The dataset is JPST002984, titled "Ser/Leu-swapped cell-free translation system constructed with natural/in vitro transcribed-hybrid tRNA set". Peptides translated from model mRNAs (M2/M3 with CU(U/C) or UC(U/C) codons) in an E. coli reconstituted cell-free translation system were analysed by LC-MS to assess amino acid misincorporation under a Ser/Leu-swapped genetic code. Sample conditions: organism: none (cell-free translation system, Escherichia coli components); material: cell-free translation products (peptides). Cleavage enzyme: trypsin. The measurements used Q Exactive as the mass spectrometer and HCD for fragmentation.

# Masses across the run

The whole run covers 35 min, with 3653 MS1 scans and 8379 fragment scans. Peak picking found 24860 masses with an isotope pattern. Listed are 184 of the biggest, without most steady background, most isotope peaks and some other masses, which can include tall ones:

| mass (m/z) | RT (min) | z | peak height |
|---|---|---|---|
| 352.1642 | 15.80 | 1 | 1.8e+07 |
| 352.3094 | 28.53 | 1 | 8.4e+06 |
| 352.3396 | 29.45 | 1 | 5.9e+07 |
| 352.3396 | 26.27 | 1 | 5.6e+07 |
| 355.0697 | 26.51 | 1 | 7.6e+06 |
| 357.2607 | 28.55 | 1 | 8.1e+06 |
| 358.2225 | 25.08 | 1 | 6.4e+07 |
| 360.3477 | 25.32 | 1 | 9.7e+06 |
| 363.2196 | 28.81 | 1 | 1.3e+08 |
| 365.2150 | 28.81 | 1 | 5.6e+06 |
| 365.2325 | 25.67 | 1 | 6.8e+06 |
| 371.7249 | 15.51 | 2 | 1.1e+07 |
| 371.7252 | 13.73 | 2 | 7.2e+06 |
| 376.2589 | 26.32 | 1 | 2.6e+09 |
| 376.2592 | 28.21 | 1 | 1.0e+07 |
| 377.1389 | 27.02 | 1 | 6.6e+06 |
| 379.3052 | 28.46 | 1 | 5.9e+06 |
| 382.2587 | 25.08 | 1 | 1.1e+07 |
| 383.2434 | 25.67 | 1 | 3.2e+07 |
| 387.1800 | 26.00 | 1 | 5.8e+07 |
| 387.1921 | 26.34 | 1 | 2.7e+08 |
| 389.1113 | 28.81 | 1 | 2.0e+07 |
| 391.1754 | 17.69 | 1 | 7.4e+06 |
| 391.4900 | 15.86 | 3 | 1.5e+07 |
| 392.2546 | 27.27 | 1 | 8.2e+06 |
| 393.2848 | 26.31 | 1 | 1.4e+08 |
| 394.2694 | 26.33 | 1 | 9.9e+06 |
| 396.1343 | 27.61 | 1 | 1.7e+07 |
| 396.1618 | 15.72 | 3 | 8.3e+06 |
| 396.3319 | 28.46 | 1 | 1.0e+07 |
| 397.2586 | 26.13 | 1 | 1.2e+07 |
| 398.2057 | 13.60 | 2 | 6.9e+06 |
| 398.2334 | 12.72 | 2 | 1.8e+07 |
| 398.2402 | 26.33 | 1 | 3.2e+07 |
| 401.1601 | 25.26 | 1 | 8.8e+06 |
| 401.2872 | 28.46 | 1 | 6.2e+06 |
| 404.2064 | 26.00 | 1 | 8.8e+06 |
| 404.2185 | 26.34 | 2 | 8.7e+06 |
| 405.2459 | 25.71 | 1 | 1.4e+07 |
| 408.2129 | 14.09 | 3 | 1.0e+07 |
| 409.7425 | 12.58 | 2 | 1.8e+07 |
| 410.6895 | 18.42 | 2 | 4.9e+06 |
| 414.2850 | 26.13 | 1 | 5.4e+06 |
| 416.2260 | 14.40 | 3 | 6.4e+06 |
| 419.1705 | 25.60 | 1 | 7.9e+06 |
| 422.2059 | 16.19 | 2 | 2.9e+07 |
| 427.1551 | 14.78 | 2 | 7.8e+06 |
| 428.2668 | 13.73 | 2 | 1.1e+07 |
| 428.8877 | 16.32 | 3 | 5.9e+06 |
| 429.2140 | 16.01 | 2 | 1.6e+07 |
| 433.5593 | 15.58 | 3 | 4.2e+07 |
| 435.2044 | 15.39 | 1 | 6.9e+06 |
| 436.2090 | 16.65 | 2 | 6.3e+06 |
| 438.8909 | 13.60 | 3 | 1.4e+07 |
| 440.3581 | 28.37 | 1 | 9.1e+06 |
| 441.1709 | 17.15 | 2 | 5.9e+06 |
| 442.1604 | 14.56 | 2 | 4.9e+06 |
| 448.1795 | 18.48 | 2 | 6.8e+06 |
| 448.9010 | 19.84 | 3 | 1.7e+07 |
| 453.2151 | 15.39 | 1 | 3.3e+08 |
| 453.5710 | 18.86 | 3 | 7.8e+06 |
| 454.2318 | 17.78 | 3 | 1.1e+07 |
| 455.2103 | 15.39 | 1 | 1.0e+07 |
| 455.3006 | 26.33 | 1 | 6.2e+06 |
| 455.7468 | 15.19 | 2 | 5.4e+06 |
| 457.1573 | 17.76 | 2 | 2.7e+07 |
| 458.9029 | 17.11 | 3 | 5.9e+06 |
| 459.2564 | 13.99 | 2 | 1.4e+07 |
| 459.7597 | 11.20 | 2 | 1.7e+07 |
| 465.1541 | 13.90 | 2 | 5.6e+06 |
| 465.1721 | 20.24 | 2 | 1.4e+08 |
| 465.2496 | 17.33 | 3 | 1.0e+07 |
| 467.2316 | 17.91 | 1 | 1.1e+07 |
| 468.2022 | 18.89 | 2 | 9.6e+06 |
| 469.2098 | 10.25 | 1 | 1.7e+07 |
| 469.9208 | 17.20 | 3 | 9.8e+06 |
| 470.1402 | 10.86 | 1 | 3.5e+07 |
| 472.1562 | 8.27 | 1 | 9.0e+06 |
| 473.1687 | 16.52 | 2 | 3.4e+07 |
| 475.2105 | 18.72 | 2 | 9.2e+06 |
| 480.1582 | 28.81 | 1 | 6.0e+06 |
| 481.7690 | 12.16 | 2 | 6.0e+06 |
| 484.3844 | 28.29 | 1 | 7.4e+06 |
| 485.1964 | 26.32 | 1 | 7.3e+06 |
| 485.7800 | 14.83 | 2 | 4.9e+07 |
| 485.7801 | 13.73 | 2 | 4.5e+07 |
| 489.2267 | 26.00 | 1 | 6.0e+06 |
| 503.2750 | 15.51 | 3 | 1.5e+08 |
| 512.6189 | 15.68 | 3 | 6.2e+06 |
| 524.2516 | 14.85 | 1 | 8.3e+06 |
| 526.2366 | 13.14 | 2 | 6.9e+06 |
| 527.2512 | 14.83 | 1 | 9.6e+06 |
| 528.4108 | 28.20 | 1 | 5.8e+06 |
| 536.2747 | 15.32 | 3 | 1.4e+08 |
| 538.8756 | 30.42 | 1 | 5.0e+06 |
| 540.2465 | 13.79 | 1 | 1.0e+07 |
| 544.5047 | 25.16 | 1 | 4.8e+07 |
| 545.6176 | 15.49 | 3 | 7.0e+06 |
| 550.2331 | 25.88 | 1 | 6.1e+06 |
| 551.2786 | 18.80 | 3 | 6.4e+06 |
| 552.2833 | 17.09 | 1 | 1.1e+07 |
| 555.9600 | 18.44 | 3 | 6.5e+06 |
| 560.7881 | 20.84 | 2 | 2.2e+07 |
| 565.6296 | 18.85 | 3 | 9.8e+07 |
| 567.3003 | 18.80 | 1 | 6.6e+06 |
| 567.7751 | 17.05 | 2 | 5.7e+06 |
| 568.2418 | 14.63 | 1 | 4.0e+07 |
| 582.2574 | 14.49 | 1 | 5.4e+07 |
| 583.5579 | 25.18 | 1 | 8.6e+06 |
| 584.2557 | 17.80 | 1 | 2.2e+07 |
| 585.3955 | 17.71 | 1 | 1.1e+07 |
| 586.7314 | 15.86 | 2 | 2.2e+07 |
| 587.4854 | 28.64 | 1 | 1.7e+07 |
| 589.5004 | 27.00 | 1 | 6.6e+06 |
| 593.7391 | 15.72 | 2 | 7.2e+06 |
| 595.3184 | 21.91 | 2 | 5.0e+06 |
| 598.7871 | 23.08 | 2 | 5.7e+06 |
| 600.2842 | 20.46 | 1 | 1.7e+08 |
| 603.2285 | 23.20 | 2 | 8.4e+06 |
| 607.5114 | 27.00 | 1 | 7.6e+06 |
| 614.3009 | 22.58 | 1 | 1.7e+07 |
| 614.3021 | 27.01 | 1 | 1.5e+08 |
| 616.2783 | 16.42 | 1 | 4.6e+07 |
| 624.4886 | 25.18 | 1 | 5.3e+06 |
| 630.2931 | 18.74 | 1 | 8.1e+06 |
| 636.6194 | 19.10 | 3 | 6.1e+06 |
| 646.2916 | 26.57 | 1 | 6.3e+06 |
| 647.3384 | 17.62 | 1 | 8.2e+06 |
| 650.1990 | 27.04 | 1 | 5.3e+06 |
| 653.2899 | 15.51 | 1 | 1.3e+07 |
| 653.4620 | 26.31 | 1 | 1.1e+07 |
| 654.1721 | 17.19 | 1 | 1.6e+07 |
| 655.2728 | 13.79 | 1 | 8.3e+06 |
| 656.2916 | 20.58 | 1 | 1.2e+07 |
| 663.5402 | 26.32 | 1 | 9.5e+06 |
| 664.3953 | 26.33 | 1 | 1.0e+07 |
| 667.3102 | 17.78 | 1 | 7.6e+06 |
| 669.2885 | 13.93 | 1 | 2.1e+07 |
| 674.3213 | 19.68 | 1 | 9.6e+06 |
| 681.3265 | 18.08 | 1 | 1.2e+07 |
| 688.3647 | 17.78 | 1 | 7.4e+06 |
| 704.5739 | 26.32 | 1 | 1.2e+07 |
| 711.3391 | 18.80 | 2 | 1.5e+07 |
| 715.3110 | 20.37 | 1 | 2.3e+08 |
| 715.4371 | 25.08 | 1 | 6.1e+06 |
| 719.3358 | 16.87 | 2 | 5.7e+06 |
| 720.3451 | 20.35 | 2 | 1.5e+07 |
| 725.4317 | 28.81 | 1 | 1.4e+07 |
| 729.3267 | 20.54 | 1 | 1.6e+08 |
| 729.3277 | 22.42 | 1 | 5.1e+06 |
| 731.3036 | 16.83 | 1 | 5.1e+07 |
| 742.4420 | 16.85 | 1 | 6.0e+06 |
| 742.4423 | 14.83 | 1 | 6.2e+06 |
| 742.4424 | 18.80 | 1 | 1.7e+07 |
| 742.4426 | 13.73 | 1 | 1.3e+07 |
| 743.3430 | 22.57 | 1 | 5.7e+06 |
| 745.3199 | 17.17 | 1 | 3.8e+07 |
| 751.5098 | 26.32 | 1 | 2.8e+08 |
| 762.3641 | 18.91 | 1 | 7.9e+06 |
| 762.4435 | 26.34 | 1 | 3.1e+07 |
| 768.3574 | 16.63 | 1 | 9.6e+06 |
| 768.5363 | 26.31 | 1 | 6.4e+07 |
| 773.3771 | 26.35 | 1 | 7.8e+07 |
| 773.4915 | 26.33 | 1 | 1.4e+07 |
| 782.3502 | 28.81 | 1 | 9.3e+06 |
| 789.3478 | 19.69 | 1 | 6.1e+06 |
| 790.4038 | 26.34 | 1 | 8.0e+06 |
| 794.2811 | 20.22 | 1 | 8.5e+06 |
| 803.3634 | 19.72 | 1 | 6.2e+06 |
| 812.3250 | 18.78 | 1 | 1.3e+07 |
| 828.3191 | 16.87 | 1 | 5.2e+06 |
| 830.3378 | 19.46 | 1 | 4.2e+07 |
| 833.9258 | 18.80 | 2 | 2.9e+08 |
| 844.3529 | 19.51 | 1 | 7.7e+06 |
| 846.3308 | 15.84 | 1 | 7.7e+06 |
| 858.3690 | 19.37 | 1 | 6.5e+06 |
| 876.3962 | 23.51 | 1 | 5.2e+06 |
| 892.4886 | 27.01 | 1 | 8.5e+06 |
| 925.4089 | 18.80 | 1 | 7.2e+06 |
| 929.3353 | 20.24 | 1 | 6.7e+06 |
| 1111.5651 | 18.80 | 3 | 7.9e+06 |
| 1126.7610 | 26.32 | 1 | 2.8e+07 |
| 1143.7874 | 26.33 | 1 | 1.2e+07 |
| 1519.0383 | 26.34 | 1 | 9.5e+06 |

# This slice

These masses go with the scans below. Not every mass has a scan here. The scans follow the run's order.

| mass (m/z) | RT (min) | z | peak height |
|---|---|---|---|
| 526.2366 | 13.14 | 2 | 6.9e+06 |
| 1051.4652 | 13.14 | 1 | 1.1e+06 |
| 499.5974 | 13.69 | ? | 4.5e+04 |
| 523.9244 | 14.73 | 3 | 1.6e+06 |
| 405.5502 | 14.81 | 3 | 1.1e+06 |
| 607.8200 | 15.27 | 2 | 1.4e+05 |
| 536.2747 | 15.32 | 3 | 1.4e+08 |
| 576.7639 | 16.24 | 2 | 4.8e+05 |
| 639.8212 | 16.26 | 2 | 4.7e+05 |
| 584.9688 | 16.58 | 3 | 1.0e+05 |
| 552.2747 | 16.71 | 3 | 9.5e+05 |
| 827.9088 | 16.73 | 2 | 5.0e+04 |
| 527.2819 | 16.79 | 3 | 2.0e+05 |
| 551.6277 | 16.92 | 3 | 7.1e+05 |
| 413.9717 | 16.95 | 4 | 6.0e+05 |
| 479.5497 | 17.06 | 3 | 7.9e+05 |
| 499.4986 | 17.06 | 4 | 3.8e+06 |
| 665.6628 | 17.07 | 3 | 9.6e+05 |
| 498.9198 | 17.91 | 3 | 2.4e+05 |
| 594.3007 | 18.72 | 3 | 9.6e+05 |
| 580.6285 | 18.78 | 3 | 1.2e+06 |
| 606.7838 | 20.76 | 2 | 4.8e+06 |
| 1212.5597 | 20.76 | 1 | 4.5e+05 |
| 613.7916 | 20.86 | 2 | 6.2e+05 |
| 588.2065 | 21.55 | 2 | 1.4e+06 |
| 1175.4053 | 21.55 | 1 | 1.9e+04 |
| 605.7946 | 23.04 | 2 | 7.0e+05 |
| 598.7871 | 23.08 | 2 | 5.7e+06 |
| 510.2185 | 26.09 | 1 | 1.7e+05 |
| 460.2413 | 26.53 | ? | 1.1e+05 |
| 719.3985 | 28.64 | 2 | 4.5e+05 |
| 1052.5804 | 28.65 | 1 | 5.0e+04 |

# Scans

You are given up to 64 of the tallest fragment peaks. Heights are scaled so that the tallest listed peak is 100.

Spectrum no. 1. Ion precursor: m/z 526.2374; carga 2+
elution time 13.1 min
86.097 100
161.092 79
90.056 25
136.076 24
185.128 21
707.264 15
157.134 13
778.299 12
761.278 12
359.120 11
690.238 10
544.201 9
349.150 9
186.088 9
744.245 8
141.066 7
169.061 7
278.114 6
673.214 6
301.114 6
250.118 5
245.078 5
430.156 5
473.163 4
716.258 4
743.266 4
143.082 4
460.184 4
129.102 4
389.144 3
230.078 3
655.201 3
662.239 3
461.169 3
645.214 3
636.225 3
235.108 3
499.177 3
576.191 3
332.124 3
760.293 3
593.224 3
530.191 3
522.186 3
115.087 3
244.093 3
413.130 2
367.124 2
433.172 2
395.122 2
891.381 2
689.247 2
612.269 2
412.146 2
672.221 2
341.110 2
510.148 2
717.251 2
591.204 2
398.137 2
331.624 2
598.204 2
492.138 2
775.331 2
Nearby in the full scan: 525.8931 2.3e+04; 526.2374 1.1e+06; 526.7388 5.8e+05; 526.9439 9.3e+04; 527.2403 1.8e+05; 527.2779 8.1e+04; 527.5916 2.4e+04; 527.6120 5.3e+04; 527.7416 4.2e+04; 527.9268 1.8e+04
Proposed sequence: ANDENYALAA
Match probability: 0.99
Matched peaks: 86.097: immonium L/I; 161.092: y2+; 90.056: y1+; 136.076: immonium Y; 185.128: int AL; 707.264: b6+; 157.134: int AL-CO; 778.299: b7+; 761.278: b7-NH3+; 359.120: int NDE; 690.238: b6-NH3+; 544.201: b5+; 349.150: int NYA; 186.088: b2+; 169.061: b2-NH3+; 278.114: int NY; 301.114: b3+; 250.118: int NY-CO; 245.078: int DE; 430.156: b4+; 473.163: int NDEN; 143.082: y2-H2O+; 230.078: int ND; 235.108: int YA; 760.293: b7-H2O+; 522.186: int DENY; 244.093: int EN; 413.130: b4-NH3+; 891.381: b8+; 689.247: b6-H2O+; 412.146: b4-H2O+; 341.110: int NDE-H2O

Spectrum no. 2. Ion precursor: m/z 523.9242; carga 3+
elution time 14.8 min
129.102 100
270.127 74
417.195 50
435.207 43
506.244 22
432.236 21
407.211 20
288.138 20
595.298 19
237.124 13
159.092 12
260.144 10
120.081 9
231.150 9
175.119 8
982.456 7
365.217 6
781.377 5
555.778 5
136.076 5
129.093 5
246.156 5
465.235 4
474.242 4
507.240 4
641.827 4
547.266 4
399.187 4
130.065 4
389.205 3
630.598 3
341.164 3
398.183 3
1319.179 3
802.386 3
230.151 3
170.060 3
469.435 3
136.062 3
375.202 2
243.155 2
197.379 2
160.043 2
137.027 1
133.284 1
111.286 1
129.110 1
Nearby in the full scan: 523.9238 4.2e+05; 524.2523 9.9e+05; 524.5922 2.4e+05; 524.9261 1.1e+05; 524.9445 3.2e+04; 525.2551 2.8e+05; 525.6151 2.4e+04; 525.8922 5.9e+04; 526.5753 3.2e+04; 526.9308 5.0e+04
Proposed sequence: no peptide assigned

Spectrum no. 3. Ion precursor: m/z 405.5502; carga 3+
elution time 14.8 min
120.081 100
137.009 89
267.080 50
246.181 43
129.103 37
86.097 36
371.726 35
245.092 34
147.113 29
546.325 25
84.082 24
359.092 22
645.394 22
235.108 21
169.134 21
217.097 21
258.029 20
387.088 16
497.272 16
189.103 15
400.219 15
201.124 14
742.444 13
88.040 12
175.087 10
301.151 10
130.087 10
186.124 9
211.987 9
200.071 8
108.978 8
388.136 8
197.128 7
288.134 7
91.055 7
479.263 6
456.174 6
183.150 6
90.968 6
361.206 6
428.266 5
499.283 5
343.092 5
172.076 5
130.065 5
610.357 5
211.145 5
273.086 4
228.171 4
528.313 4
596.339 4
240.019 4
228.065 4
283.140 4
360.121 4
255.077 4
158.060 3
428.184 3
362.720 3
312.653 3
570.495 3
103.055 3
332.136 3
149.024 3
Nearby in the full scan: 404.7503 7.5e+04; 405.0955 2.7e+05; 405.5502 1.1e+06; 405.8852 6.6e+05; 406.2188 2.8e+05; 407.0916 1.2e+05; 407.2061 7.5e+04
Proposed sequence: DEDLPVGKDVK
Match probability: 0.90
Matched peaks: 246.181: y2+; 129.103: y1-H2O+; 86.097: immonium L/I; 371.726: y7++; 147.113: y1+; 546.325: y5+; 84.082: immonium K-NH3; 645.394: y6+; 497.272: int PVGKD; 400.219: int VGKD; 742.444: y7+; 88.040: a1+; 301.151: int GKD; 130.087: y1-NH3+; 361.206: y3+; 428.266: y8++; 228.171: y2-H2O+; 528.313: y5-H2O+; 596.339: int PVGKDV; 362.720: y7-H2O++

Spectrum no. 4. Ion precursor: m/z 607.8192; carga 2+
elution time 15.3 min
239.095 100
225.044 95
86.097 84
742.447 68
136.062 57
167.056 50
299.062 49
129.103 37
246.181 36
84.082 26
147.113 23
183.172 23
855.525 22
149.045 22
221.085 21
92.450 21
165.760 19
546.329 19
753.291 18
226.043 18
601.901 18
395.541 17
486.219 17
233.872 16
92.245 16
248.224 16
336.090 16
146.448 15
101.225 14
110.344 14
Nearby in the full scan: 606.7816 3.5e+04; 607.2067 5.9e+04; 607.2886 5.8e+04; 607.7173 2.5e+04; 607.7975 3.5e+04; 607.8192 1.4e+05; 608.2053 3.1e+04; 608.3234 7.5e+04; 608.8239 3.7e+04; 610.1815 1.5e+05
The same neutral mass as scan 3, at another charge and at about the same time. The peaks in common include that scan's y1+, y2+, y5+ and y7+.
Proposed sequence: DEDLPVGKDVK
Match probability: 0.99
Matched peaks: 86.097: immonium L/I; 742.447: y7+; 129.103: y1-H2O+; 246.181: y2+; 84.082: immonium K-NH3; 147.113: y1+; 855.525: y8+; 546.329: y5+

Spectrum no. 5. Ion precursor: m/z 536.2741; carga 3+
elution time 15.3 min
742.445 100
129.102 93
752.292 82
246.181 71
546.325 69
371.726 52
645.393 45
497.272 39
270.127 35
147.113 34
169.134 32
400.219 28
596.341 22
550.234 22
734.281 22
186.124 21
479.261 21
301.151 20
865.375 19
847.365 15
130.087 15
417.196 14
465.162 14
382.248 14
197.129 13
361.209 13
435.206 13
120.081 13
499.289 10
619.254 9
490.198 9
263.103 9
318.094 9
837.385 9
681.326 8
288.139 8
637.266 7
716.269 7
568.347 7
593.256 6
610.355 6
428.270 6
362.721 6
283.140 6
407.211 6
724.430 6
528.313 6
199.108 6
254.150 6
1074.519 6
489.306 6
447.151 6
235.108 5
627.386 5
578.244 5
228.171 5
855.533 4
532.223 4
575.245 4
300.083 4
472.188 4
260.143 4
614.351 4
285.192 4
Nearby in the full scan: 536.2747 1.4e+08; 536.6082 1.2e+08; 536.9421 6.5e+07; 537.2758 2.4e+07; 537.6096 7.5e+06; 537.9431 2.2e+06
Proposed sequence: (+27.99)-KFDFDPSPVGKDVK
Match probability: 0.60
Next best: KFDFDPS(+27.99)PVGKDVK (confidence 0.10)
Localization is not certain.
Matched peaks for the leading candidate: 742.445: y7+; 129.102: a1+; 246.181: y2+; 546.325: y5+; 371.726: y7++; 645.393: y6+; 497.272: int PVGKD; 147.113: y1+; 169.134: int PV-CO; 400.219: int VGKD; 596.341: int PVGKDV; 186.124: int GK; 301.151: int GKD; 865.375: b7+; 847.365: b7-H2O+; 130.087: y1-NH3+; 382.248: int PVGK; 197.129: int PV; 361.209: y3+; 120.081: immonium F; 263.103: int FD; 681.326: b12++; 362.721: y7-H2O++; 724.430: y7-H2O+; 528.313: y5-H2O+; 254.150: int PVG; 489.306: y4+; 235.108: int FD-CO; 627.386: y6-H2O+; 228.171: y2-H2O+; 285.192: int VGK

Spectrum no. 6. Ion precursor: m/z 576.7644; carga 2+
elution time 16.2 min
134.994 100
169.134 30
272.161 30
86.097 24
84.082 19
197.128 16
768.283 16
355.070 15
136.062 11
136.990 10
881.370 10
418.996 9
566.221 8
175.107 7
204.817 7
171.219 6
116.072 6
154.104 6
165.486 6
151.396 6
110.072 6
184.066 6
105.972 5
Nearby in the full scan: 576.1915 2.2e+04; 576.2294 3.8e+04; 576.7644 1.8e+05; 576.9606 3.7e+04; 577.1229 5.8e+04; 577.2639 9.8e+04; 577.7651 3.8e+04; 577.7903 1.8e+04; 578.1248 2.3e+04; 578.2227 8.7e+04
Proposed sequence: FDFDQDLPVG
Match probability: 0.80
Matched peaks: 272.161: y3+; 86.097: immonium L/I; 768.283: b6+; 881.370: b7+; 175.107: y2+

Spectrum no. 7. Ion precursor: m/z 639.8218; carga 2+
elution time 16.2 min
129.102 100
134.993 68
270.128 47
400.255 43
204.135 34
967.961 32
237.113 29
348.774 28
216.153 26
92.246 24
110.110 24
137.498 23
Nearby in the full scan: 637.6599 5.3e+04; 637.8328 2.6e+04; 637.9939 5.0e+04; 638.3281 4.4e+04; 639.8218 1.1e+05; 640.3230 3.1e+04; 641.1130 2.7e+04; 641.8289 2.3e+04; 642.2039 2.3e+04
Proposed sequence: KFDFDHSPVGK as its M+2 isotope
Match probability: 0.60
Matched peaks: 129.102: y1-H2O+; 400.255: y4+; 204.135: y2+

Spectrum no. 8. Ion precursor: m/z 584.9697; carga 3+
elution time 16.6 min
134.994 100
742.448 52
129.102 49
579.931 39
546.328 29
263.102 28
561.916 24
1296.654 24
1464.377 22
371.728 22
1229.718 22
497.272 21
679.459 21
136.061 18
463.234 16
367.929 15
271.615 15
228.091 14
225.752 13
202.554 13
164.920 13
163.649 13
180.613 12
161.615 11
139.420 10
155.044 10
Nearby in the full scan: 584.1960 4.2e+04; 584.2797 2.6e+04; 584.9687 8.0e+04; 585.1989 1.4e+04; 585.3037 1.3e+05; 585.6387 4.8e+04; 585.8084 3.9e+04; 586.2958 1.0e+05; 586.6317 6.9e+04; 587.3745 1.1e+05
Proposed sequence: KFDFDQDLPVGKDVK as its M+2 isotope
Match probability: 0.55
Next best: KFDFDQ(+0.98)DLPVGKDVK as its M+1 isotope (confidence 0.05)
A deamidated peptide is hard to tell from a heavier isotope of the unmodified one.
Matched peaks for the leading candidate: 742.448: y7+; 129.102: y1-H2O+; 546.328: y5+; 371.728: y7++

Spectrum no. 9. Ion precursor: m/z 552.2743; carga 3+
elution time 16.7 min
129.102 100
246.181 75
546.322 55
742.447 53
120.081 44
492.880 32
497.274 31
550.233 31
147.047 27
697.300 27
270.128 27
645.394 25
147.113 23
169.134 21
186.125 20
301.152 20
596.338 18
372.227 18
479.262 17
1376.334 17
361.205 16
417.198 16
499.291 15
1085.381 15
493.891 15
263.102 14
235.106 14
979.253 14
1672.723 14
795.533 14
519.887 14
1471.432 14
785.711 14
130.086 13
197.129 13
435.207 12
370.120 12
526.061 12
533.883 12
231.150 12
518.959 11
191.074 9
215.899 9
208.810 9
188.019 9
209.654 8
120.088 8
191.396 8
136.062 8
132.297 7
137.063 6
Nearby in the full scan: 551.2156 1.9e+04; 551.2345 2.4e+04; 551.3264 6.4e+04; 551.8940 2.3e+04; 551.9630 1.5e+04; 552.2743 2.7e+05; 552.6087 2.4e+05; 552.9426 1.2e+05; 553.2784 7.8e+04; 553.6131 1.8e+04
Proposed sequence: (+27.99)-MKFDFDTPVGKDVK
Match probability: 0.90
Matched peaks: 129.102: y1-H2O+; 246.181: y2+; 546.322: y5+; 742.447: y7+; 120.081: immonium F; 497.274: int PVGKD; 550.233: b4+; 697.300: b5+; 270.128: b2-H2O+; 645.394: y6+; 147.113: y1+; 169.134: int PV-CO; 186.125: int GK; 301.152: int GKD; 596.338: int PVGKDV; 361.205: y3+; 417.198: b3-H2O+; 263.102: int FD; 235.106: int FD-CO; 130.086: y1-NH3+; 197.129: int PV; 435.207: b3+; 136.062: b2-NH3++

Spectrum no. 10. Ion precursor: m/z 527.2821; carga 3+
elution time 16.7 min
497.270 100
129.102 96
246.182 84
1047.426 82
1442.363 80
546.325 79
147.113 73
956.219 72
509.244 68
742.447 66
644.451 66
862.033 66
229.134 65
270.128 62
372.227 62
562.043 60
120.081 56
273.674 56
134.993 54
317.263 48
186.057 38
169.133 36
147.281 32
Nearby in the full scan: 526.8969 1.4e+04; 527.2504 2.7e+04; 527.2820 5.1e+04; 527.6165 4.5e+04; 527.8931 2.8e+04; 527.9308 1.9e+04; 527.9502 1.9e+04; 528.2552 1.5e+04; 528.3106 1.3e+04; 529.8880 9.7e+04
Proposed sequence: KFDFDPSPVGKDVK as its M+1 isotope
Match probability: 0.85
Matched peaks: 497.270: int PVGKD; 129.102: y1-H2O+; 246.182: y2+; 546.325: y5+; 147.113: y1+; 742.447: y7+; 120.081: immonium F

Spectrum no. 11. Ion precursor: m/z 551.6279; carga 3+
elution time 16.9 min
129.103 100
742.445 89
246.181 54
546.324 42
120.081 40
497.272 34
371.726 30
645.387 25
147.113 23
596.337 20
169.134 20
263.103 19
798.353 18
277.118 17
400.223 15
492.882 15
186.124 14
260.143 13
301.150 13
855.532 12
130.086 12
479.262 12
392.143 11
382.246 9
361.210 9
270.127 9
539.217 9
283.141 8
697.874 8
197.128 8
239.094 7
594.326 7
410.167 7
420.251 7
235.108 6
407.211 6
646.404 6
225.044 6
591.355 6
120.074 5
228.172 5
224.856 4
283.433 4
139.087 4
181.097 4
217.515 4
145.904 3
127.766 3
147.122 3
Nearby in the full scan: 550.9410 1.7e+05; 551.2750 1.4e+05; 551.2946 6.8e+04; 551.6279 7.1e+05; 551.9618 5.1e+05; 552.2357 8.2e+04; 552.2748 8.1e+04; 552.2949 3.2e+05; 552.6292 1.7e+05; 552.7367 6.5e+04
Proposed sequence: FDFDRDLPVGKDVK as its M+2 isotope
Match probability: 0.90
Matched peaks: 129.103: y1-H2O+; 742.445: y7+; 246.181: y2+; 546.324: y5+; 120.081: immonium F; 497.272: int PVGKD; 371.726: y7++; 645.387: y6+; 147.113: y1+; 596.337: int PVGKDV; 169.134: int PV-CO; 263.103: b2+; 186.124: int GK; 301.150: int GKD; 855.532: y8+; 130.086: y1-NH3+; 382.246: int PVGK; 361.210: y3+; 197.128: int PV; 410.167: b3+; 235.108: a2+; 228.172: y2-H2O+

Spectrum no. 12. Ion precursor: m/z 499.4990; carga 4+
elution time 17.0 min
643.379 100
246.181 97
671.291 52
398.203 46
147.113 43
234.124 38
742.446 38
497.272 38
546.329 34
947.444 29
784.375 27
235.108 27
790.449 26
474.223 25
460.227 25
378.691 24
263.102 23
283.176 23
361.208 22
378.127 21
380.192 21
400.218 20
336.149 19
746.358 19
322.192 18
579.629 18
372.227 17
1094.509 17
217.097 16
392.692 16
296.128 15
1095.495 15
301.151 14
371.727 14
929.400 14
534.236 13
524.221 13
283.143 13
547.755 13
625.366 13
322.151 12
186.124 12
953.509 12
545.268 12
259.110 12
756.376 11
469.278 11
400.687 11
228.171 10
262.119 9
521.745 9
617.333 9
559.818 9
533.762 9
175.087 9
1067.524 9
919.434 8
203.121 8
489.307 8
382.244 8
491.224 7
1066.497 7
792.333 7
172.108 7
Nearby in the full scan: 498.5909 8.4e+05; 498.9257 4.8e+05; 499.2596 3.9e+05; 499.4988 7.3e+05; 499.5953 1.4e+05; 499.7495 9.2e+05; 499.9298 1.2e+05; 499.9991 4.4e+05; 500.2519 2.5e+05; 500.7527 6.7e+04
Proposed sequence: (+27.99)-MVFDDRHIYFPGKDVK
Match probability: 0.85
Matched peaks: 643.379: y6+; 246.181: y2+; 398.203: int PGKD; 147.113: y1+; 497.272: int PGKDV; 546.329: y5+; 790.449: y7+; 283.176: int PGK; 361.208: y3+; 378.127: int FDD; 400.218: int GKDV; 322.192: y6++; 579.629: y14+++; 301.151: int GKD; 929.400: b7+; 524.221: int DDRH; 625.366: y6-H2O+; 953.509: y8+; 259.110: b2+; 228.171: y2-H2O+; 521.745: b8++; 489.307: y4+; 792.333: b6+

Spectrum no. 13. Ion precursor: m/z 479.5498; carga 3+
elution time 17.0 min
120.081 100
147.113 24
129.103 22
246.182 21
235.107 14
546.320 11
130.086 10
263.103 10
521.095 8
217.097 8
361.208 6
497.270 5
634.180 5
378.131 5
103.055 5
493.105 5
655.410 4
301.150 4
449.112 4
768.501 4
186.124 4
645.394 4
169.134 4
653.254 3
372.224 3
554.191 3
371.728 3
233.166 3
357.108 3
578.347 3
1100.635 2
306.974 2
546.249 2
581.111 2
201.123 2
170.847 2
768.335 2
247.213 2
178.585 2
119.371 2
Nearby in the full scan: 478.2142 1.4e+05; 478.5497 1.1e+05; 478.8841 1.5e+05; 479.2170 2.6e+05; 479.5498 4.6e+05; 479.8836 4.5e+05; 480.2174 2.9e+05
Proposed sequence: DFDDDSPVGKDVK
Match probability: 0.90
Matched peaks: 120.081: immonium F; 147.113: y1+; 129.103: y1-H2O+; 246.182: y2+; 235.107: a2+; 546.320: y5+; 130.086: y1-NH3+; 263.103: b2+; 361.208: y3+; 497.270: int PVGKD; 378.131: b3+; 301.150: int GKD; 186.124: int GK; 645.394: y6+; 371.728: y7++

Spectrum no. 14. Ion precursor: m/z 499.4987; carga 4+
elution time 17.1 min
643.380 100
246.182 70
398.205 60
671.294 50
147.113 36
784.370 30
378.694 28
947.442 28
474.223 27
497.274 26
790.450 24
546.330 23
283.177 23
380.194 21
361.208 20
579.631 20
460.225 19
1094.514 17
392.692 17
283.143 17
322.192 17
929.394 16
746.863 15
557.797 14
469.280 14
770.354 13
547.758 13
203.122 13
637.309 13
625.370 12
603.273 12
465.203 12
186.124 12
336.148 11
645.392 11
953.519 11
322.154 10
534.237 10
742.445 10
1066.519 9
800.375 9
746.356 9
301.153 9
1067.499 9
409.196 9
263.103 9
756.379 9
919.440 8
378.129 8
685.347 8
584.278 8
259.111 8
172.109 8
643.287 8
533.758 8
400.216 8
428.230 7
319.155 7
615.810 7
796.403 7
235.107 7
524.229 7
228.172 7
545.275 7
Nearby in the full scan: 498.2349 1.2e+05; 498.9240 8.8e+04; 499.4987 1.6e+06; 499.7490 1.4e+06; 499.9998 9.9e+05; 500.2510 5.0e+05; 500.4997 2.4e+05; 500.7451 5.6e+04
Same precursor as scan 12 and at about the same time. Recurring here: scan 12's y2+, y3+, y5+, y6+, y6++, y7+, y8+ and y14+++.
Proposed sequence: (+27.99)-MVFDDRHIYFPGKDVK
Match probability: 0.85
Matched peaks: 643.380: y6+; 246.182: y2+; 398.205: y13++++; 147.113: y1+; 497.274: int PGKDV; 790.450: y7+; 546.330: y5+; 283.177: int PGK; 361.208: y3+; 579.631: y14+++; 322.192: y6++; 929.394: b7+; 625.370: y6-H2O+; 603.273: b9++; 465.203: b7++; 953.519: y8+; 301.153: int GKD; 409.196: int DRH; 378.129: int FDD; 259.111: b2+; 228.172: y2-H2O+

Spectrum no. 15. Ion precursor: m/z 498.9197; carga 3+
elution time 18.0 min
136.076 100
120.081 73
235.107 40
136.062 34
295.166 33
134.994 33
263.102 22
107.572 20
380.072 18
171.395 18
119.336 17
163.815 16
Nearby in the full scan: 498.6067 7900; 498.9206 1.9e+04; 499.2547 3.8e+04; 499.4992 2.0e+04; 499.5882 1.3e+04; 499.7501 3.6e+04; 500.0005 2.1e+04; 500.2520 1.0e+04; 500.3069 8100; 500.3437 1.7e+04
Proposed sequence: unknown

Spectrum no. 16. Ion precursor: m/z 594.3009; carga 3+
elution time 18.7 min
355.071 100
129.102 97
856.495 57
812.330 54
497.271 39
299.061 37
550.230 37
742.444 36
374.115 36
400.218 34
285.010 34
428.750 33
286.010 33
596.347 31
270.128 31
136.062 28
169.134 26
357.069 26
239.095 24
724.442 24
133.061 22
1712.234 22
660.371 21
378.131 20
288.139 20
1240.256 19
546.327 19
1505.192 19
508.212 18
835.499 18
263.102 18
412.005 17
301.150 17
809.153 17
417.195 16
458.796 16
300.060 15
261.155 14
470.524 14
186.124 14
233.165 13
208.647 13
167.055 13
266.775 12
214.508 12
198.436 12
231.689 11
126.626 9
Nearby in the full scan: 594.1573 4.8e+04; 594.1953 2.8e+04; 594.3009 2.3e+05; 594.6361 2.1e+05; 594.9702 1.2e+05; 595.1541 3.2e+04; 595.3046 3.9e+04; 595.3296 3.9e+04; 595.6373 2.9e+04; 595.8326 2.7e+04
Proposed sequence: (+27.99)-MKFDFDNLPVGKDVK
Match probability: 0.35
Matched peaks: 129.102: y1-H2O+; 812.330: b6+; 497.271: int PVGKD; 550.230: b4+; 742.444: y7+; 400.218: int VGKD; 270.128: b2-H2O+; 136.062: b2-NH3++; 724.442: y7-H2O+; 378.131: int DFD; 288.139: b2+; 546.327: y5+; 301.150: int GKD; 417.195: b3-H2O+

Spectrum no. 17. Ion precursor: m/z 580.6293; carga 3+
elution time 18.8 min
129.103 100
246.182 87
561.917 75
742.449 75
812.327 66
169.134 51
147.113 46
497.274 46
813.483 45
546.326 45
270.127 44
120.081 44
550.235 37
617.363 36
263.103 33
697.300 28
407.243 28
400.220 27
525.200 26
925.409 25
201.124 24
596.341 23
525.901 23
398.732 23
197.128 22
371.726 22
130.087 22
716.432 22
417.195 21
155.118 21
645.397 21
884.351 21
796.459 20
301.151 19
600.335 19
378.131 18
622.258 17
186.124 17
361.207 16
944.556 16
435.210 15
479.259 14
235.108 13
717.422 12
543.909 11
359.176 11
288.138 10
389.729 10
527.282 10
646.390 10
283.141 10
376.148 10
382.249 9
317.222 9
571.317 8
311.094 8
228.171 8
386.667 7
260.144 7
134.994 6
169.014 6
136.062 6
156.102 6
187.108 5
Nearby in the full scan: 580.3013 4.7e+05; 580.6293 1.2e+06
Proposed sequence: FDFDPFDLPVGKDVK as its M+1 isotope
Match probability: 0.99
Matched peaks: 129.103: y1-H2O+; 246.182: y2+; 742.449: y7+; 147.113: y1+; 497.274: int PVGKD; 546.326: y5+; 120.081: immonium F; 263.103: b2+; 400.220: int VGKD; 525.200: b4+; 596.341: int PVGKDV; 371.726: y7++; 130.087: y1-NH3+; 645.397: y6+; 884.351: b7+; 301.151: int GKD; 378.131: int DFD; 622.258: b5+; 361.207: y3+; 235.108: a2+; 382.249: int PVGK; 228.171: y2-H2O+

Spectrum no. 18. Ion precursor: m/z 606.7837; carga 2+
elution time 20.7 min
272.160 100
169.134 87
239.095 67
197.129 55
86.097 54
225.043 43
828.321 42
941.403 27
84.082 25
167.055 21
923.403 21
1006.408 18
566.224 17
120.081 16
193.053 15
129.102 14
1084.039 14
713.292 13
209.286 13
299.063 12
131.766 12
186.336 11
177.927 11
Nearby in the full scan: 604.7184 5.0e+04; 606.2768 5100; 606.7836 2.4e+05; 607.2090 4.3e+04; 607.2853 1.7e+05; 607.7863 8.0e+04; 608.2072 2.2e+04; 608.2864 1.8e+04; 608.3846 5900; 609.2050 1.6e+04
Proposed sequence: (+27.99)-M(+15.99)KFDFDLPVG
Match probability: 0.40
Matched peaks: 272.160: y3+; 169.134: int PV-CO; 197.129: int PV; 86.097: immonium L/I; 828.321: b6+; 941.403: b7+; 84.082: immonium K-NH3; 923.403: b7-H2O+; 566.224: b4+; 120.081: immonium F; 713.292: b5+

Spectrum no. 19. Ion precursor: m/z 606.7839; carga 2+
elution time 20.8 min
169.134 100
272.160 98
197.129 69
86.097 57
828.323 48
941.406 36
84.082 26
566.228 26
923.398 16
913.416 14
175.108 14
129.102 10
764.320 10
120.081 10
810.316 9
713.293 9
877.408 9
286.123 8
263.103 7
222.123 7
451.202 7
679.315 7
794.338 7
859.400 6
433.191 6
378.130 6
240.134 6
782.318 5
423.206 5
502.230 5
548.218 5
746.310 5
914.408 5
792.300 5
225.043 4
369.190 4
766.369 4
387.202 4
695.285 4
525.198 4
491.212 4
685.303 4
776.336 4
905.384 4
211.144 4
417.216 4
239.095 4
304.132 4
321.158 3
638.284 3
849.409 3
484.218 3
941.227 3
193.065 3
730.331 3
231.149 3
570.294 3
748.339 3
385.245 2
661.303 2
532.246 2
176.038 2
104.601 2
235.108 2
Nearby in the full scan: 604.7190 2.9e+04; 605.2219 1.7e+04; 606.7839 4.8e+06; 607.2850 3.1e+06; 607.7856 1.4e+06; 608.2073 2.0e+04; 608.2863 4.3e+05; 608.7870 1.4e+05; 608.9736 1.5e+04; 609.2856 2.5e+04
Proposed sequence: (+27.99)-M(+15.99)KFDFDLPVG
Match probability: 0.90
Matched peaks: 169.134: int PV-CO; 272.160: y3+; 197.129: int PV; 86.097: immonium L/I; 828.323: b6+; 941.406: b7+; 84.082: immonium K-NH3; 566.228: b4+; 923.398: b7-H2O+; 913.416: a7+; 175.108: y2+; 764.320: b6-CH4SO+; 120.081: immonium F; 810.316: b6-H2O+; 713.293: b5+; 877.408: b7-CH4SO+; 286.123: b2-H2O+; 263.103: int FD; 451.202: b3+; 433.191: b3-H2O+; 378.130: int DFD; 240.134: b2-CH4SO+; 423.206: a3+; 502.230: b4-CH4SO+; 548.218: b4-H2O+; 387.202: b3-CH4SO+; 695.285: b5-H2O+; 525.198: int FDFD; 491.212: int DFDL; 685.303: a5+; 211.144: int LP; 304.132: b2+; 385.245: y4+; 176.038: b1+; 235.108: int FD-CO

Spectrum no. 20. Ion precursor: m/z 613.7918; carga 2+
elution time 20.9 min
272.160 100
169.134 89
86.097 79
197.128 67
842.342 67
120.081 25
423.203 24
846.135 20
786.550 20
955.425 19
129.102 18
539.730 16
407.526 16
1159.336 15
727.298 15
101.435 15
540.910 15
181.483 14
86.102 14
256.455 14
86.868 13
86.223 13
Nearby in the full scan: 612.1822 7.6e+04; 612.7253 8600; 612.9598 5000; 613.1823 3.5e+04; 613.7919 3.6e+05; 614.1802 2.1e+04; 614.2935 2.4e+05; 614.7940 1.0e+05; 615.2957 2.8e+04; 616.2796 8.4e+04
Proposed sequence: unassigned

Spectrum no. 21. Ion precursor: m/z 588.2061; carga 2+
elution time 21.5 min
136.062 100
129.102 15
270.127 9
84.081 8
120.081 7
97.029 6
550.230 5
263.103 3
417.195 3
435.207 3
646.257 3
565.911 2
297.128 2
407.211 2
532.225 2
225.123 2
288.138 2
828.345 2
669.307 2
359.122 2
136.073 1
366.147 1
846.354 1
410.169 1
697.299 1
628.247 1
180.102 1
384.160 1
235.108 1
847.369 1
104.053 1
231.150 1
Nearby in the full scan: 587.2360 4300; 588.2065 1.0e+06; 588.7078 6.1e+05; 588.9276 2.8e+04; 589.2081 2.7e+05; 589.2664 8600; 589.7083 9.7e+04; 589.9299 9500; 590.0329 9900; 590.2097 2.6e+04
Proposed sequence: (+27.99)-MKFDFDDDD
Match probability: 0.90
Matched peaks: 270.127: b2-H2O+; 84.081: immonium K-NH3; 120.081: immonium F; 550.230: b4+; 417.195: b3-H2O+; 435.207: b3+; 407.211: a3+; 532.225: b4-H2O+; 288.138: b2+; 669.307: a5+; 697.299: b5+; 104.053: immonium M

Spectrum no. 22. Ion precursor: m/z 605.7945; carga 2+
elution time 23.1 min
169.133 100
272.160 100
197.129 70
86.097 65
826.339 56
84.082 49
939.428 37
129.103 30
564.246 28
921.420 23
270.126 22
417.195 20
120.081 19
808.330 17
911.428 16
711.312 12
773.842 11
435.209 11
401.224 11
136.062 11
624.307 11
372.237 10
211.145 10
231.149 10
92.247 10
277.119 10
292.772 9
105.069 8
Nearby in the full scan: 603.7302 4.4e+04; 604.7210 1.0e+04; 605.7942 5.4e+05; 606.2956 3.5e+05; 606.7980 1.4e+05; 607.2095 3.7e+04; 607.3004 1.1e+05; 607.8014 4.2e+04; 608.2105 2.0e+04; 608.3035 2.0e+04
Proposed sequence: (+26.02)-M(+15.99)KFDFDLPVG
Match probability: 0.40
Matched peaks: 169.133: int PV-CO; 272.160: y3+; 197.129: int PV; 86.097: immonium L/I; 826.339: b6+; 84.082: immonium K-NH3; 939.428: b7+; 564.246: b4+; 921.420: b7-H2O+; 120.081: immonium F; 808.330: b6-H2O+; 911.428: a7+; 711.312: b5+; 211.145: int LP

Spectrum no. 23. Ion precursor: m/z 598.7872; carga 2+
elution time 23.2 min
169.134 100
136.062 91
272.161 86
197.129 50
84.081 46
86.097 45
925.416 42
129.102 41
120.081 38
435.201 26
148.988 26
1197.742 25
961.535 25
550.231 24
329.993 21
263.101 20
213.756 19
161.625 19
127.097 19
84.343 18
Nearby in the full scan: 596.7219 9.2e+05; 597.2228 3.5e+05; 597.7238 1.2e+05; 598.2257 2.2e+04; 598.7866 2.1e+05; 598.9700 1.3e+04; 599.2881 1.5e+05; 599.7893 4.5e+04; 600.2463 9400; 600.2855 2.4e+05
Proposed sequence: (+27.99)-MKFDFDLPVG
Match probability: 0.35
Matched peaks: 272.161: y3+; 84.081: immonium K-NH3; 86.097: immonium L/I; 925.416: b7+; 120.081: immonium F; 435.201: b3+; 550.231: b4+

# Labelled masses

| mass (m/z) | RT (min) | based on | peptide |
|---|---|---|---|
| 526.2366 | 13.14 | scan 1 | ANDENYALAA |
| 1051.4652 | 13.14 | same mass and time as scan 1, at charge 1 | ANDENYALAA |
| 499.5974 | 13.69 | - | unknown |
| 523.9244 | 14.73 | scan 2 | unknown |
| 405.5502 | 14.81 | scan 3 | DEDLPVGKDVK |
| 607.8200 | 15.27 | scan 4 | DEDLPVGKDVK |
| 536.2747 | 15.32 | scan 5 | (+27.99)-KFDFDPSPVGKDVK (uncertain) |
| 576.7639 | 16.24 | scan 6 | FDFDQDLPVG (uncertain) |
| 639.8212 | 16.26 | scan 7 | KFDFDHSPVGK as its M+2 isotope (uncertain) |
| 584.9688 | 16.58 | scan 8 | KFDFDQDLPVGKDVK as its M+2 isotope (uncertain) |
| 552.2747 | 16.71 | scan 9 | (+27.99)-MKFDFDTPVGKDVK |
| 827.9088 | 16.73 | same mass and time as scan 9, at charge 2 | (+27.99)-MKFDFDTPVGKDVK |
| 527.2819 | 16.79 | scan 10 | KFDFDPSPVGKDVK as its M+1 isotope |
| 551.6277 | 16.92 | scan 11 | FDFDRDLPVGKDVK as its M+2 isotope |
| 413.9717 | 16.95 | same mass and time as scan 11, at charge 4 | FDFDRDLPVGKDVK as its M+2 isotope |
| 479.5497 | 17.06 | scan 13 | DFDDDSPVGKDVK |
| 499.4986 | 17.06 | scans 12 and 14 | (+27.99)-MVFDDRHIYFPGKDVK |
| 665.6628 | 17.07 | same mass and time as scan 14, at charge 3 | (+27.99)-MVFDDRHIYFPGKDVK |
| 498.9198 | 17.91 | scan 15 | unknown |
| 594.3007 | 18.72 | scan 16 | (+27.99)-MKFDFDNLPVGKDVK (only a guess) |
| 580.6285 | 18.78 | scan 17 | FDFDPFDLPVGKDVK as its M+1 isotope |
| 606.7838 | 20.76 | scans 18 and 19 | (+27.99)-M(+15.99)KFDFDLPVG |
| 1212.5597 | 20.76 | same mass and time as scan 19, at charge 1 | (+27.99)-M(+15.99)KFDFDLPVG |
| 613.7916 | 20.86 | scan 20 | unknown |
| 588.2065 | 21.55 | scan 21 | (+27.99)-MKFDFDDDD |
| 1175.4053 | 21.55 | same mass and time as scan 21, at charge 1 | (+27.99)-MKFDFDDDD |
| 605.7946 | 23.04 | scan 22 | (+26.02)-M(+15.99)KFDFDLPVG (only a guess) |
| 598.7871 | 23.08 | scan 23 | (+27.99)-MKFDFDLPVG (only a guess) |
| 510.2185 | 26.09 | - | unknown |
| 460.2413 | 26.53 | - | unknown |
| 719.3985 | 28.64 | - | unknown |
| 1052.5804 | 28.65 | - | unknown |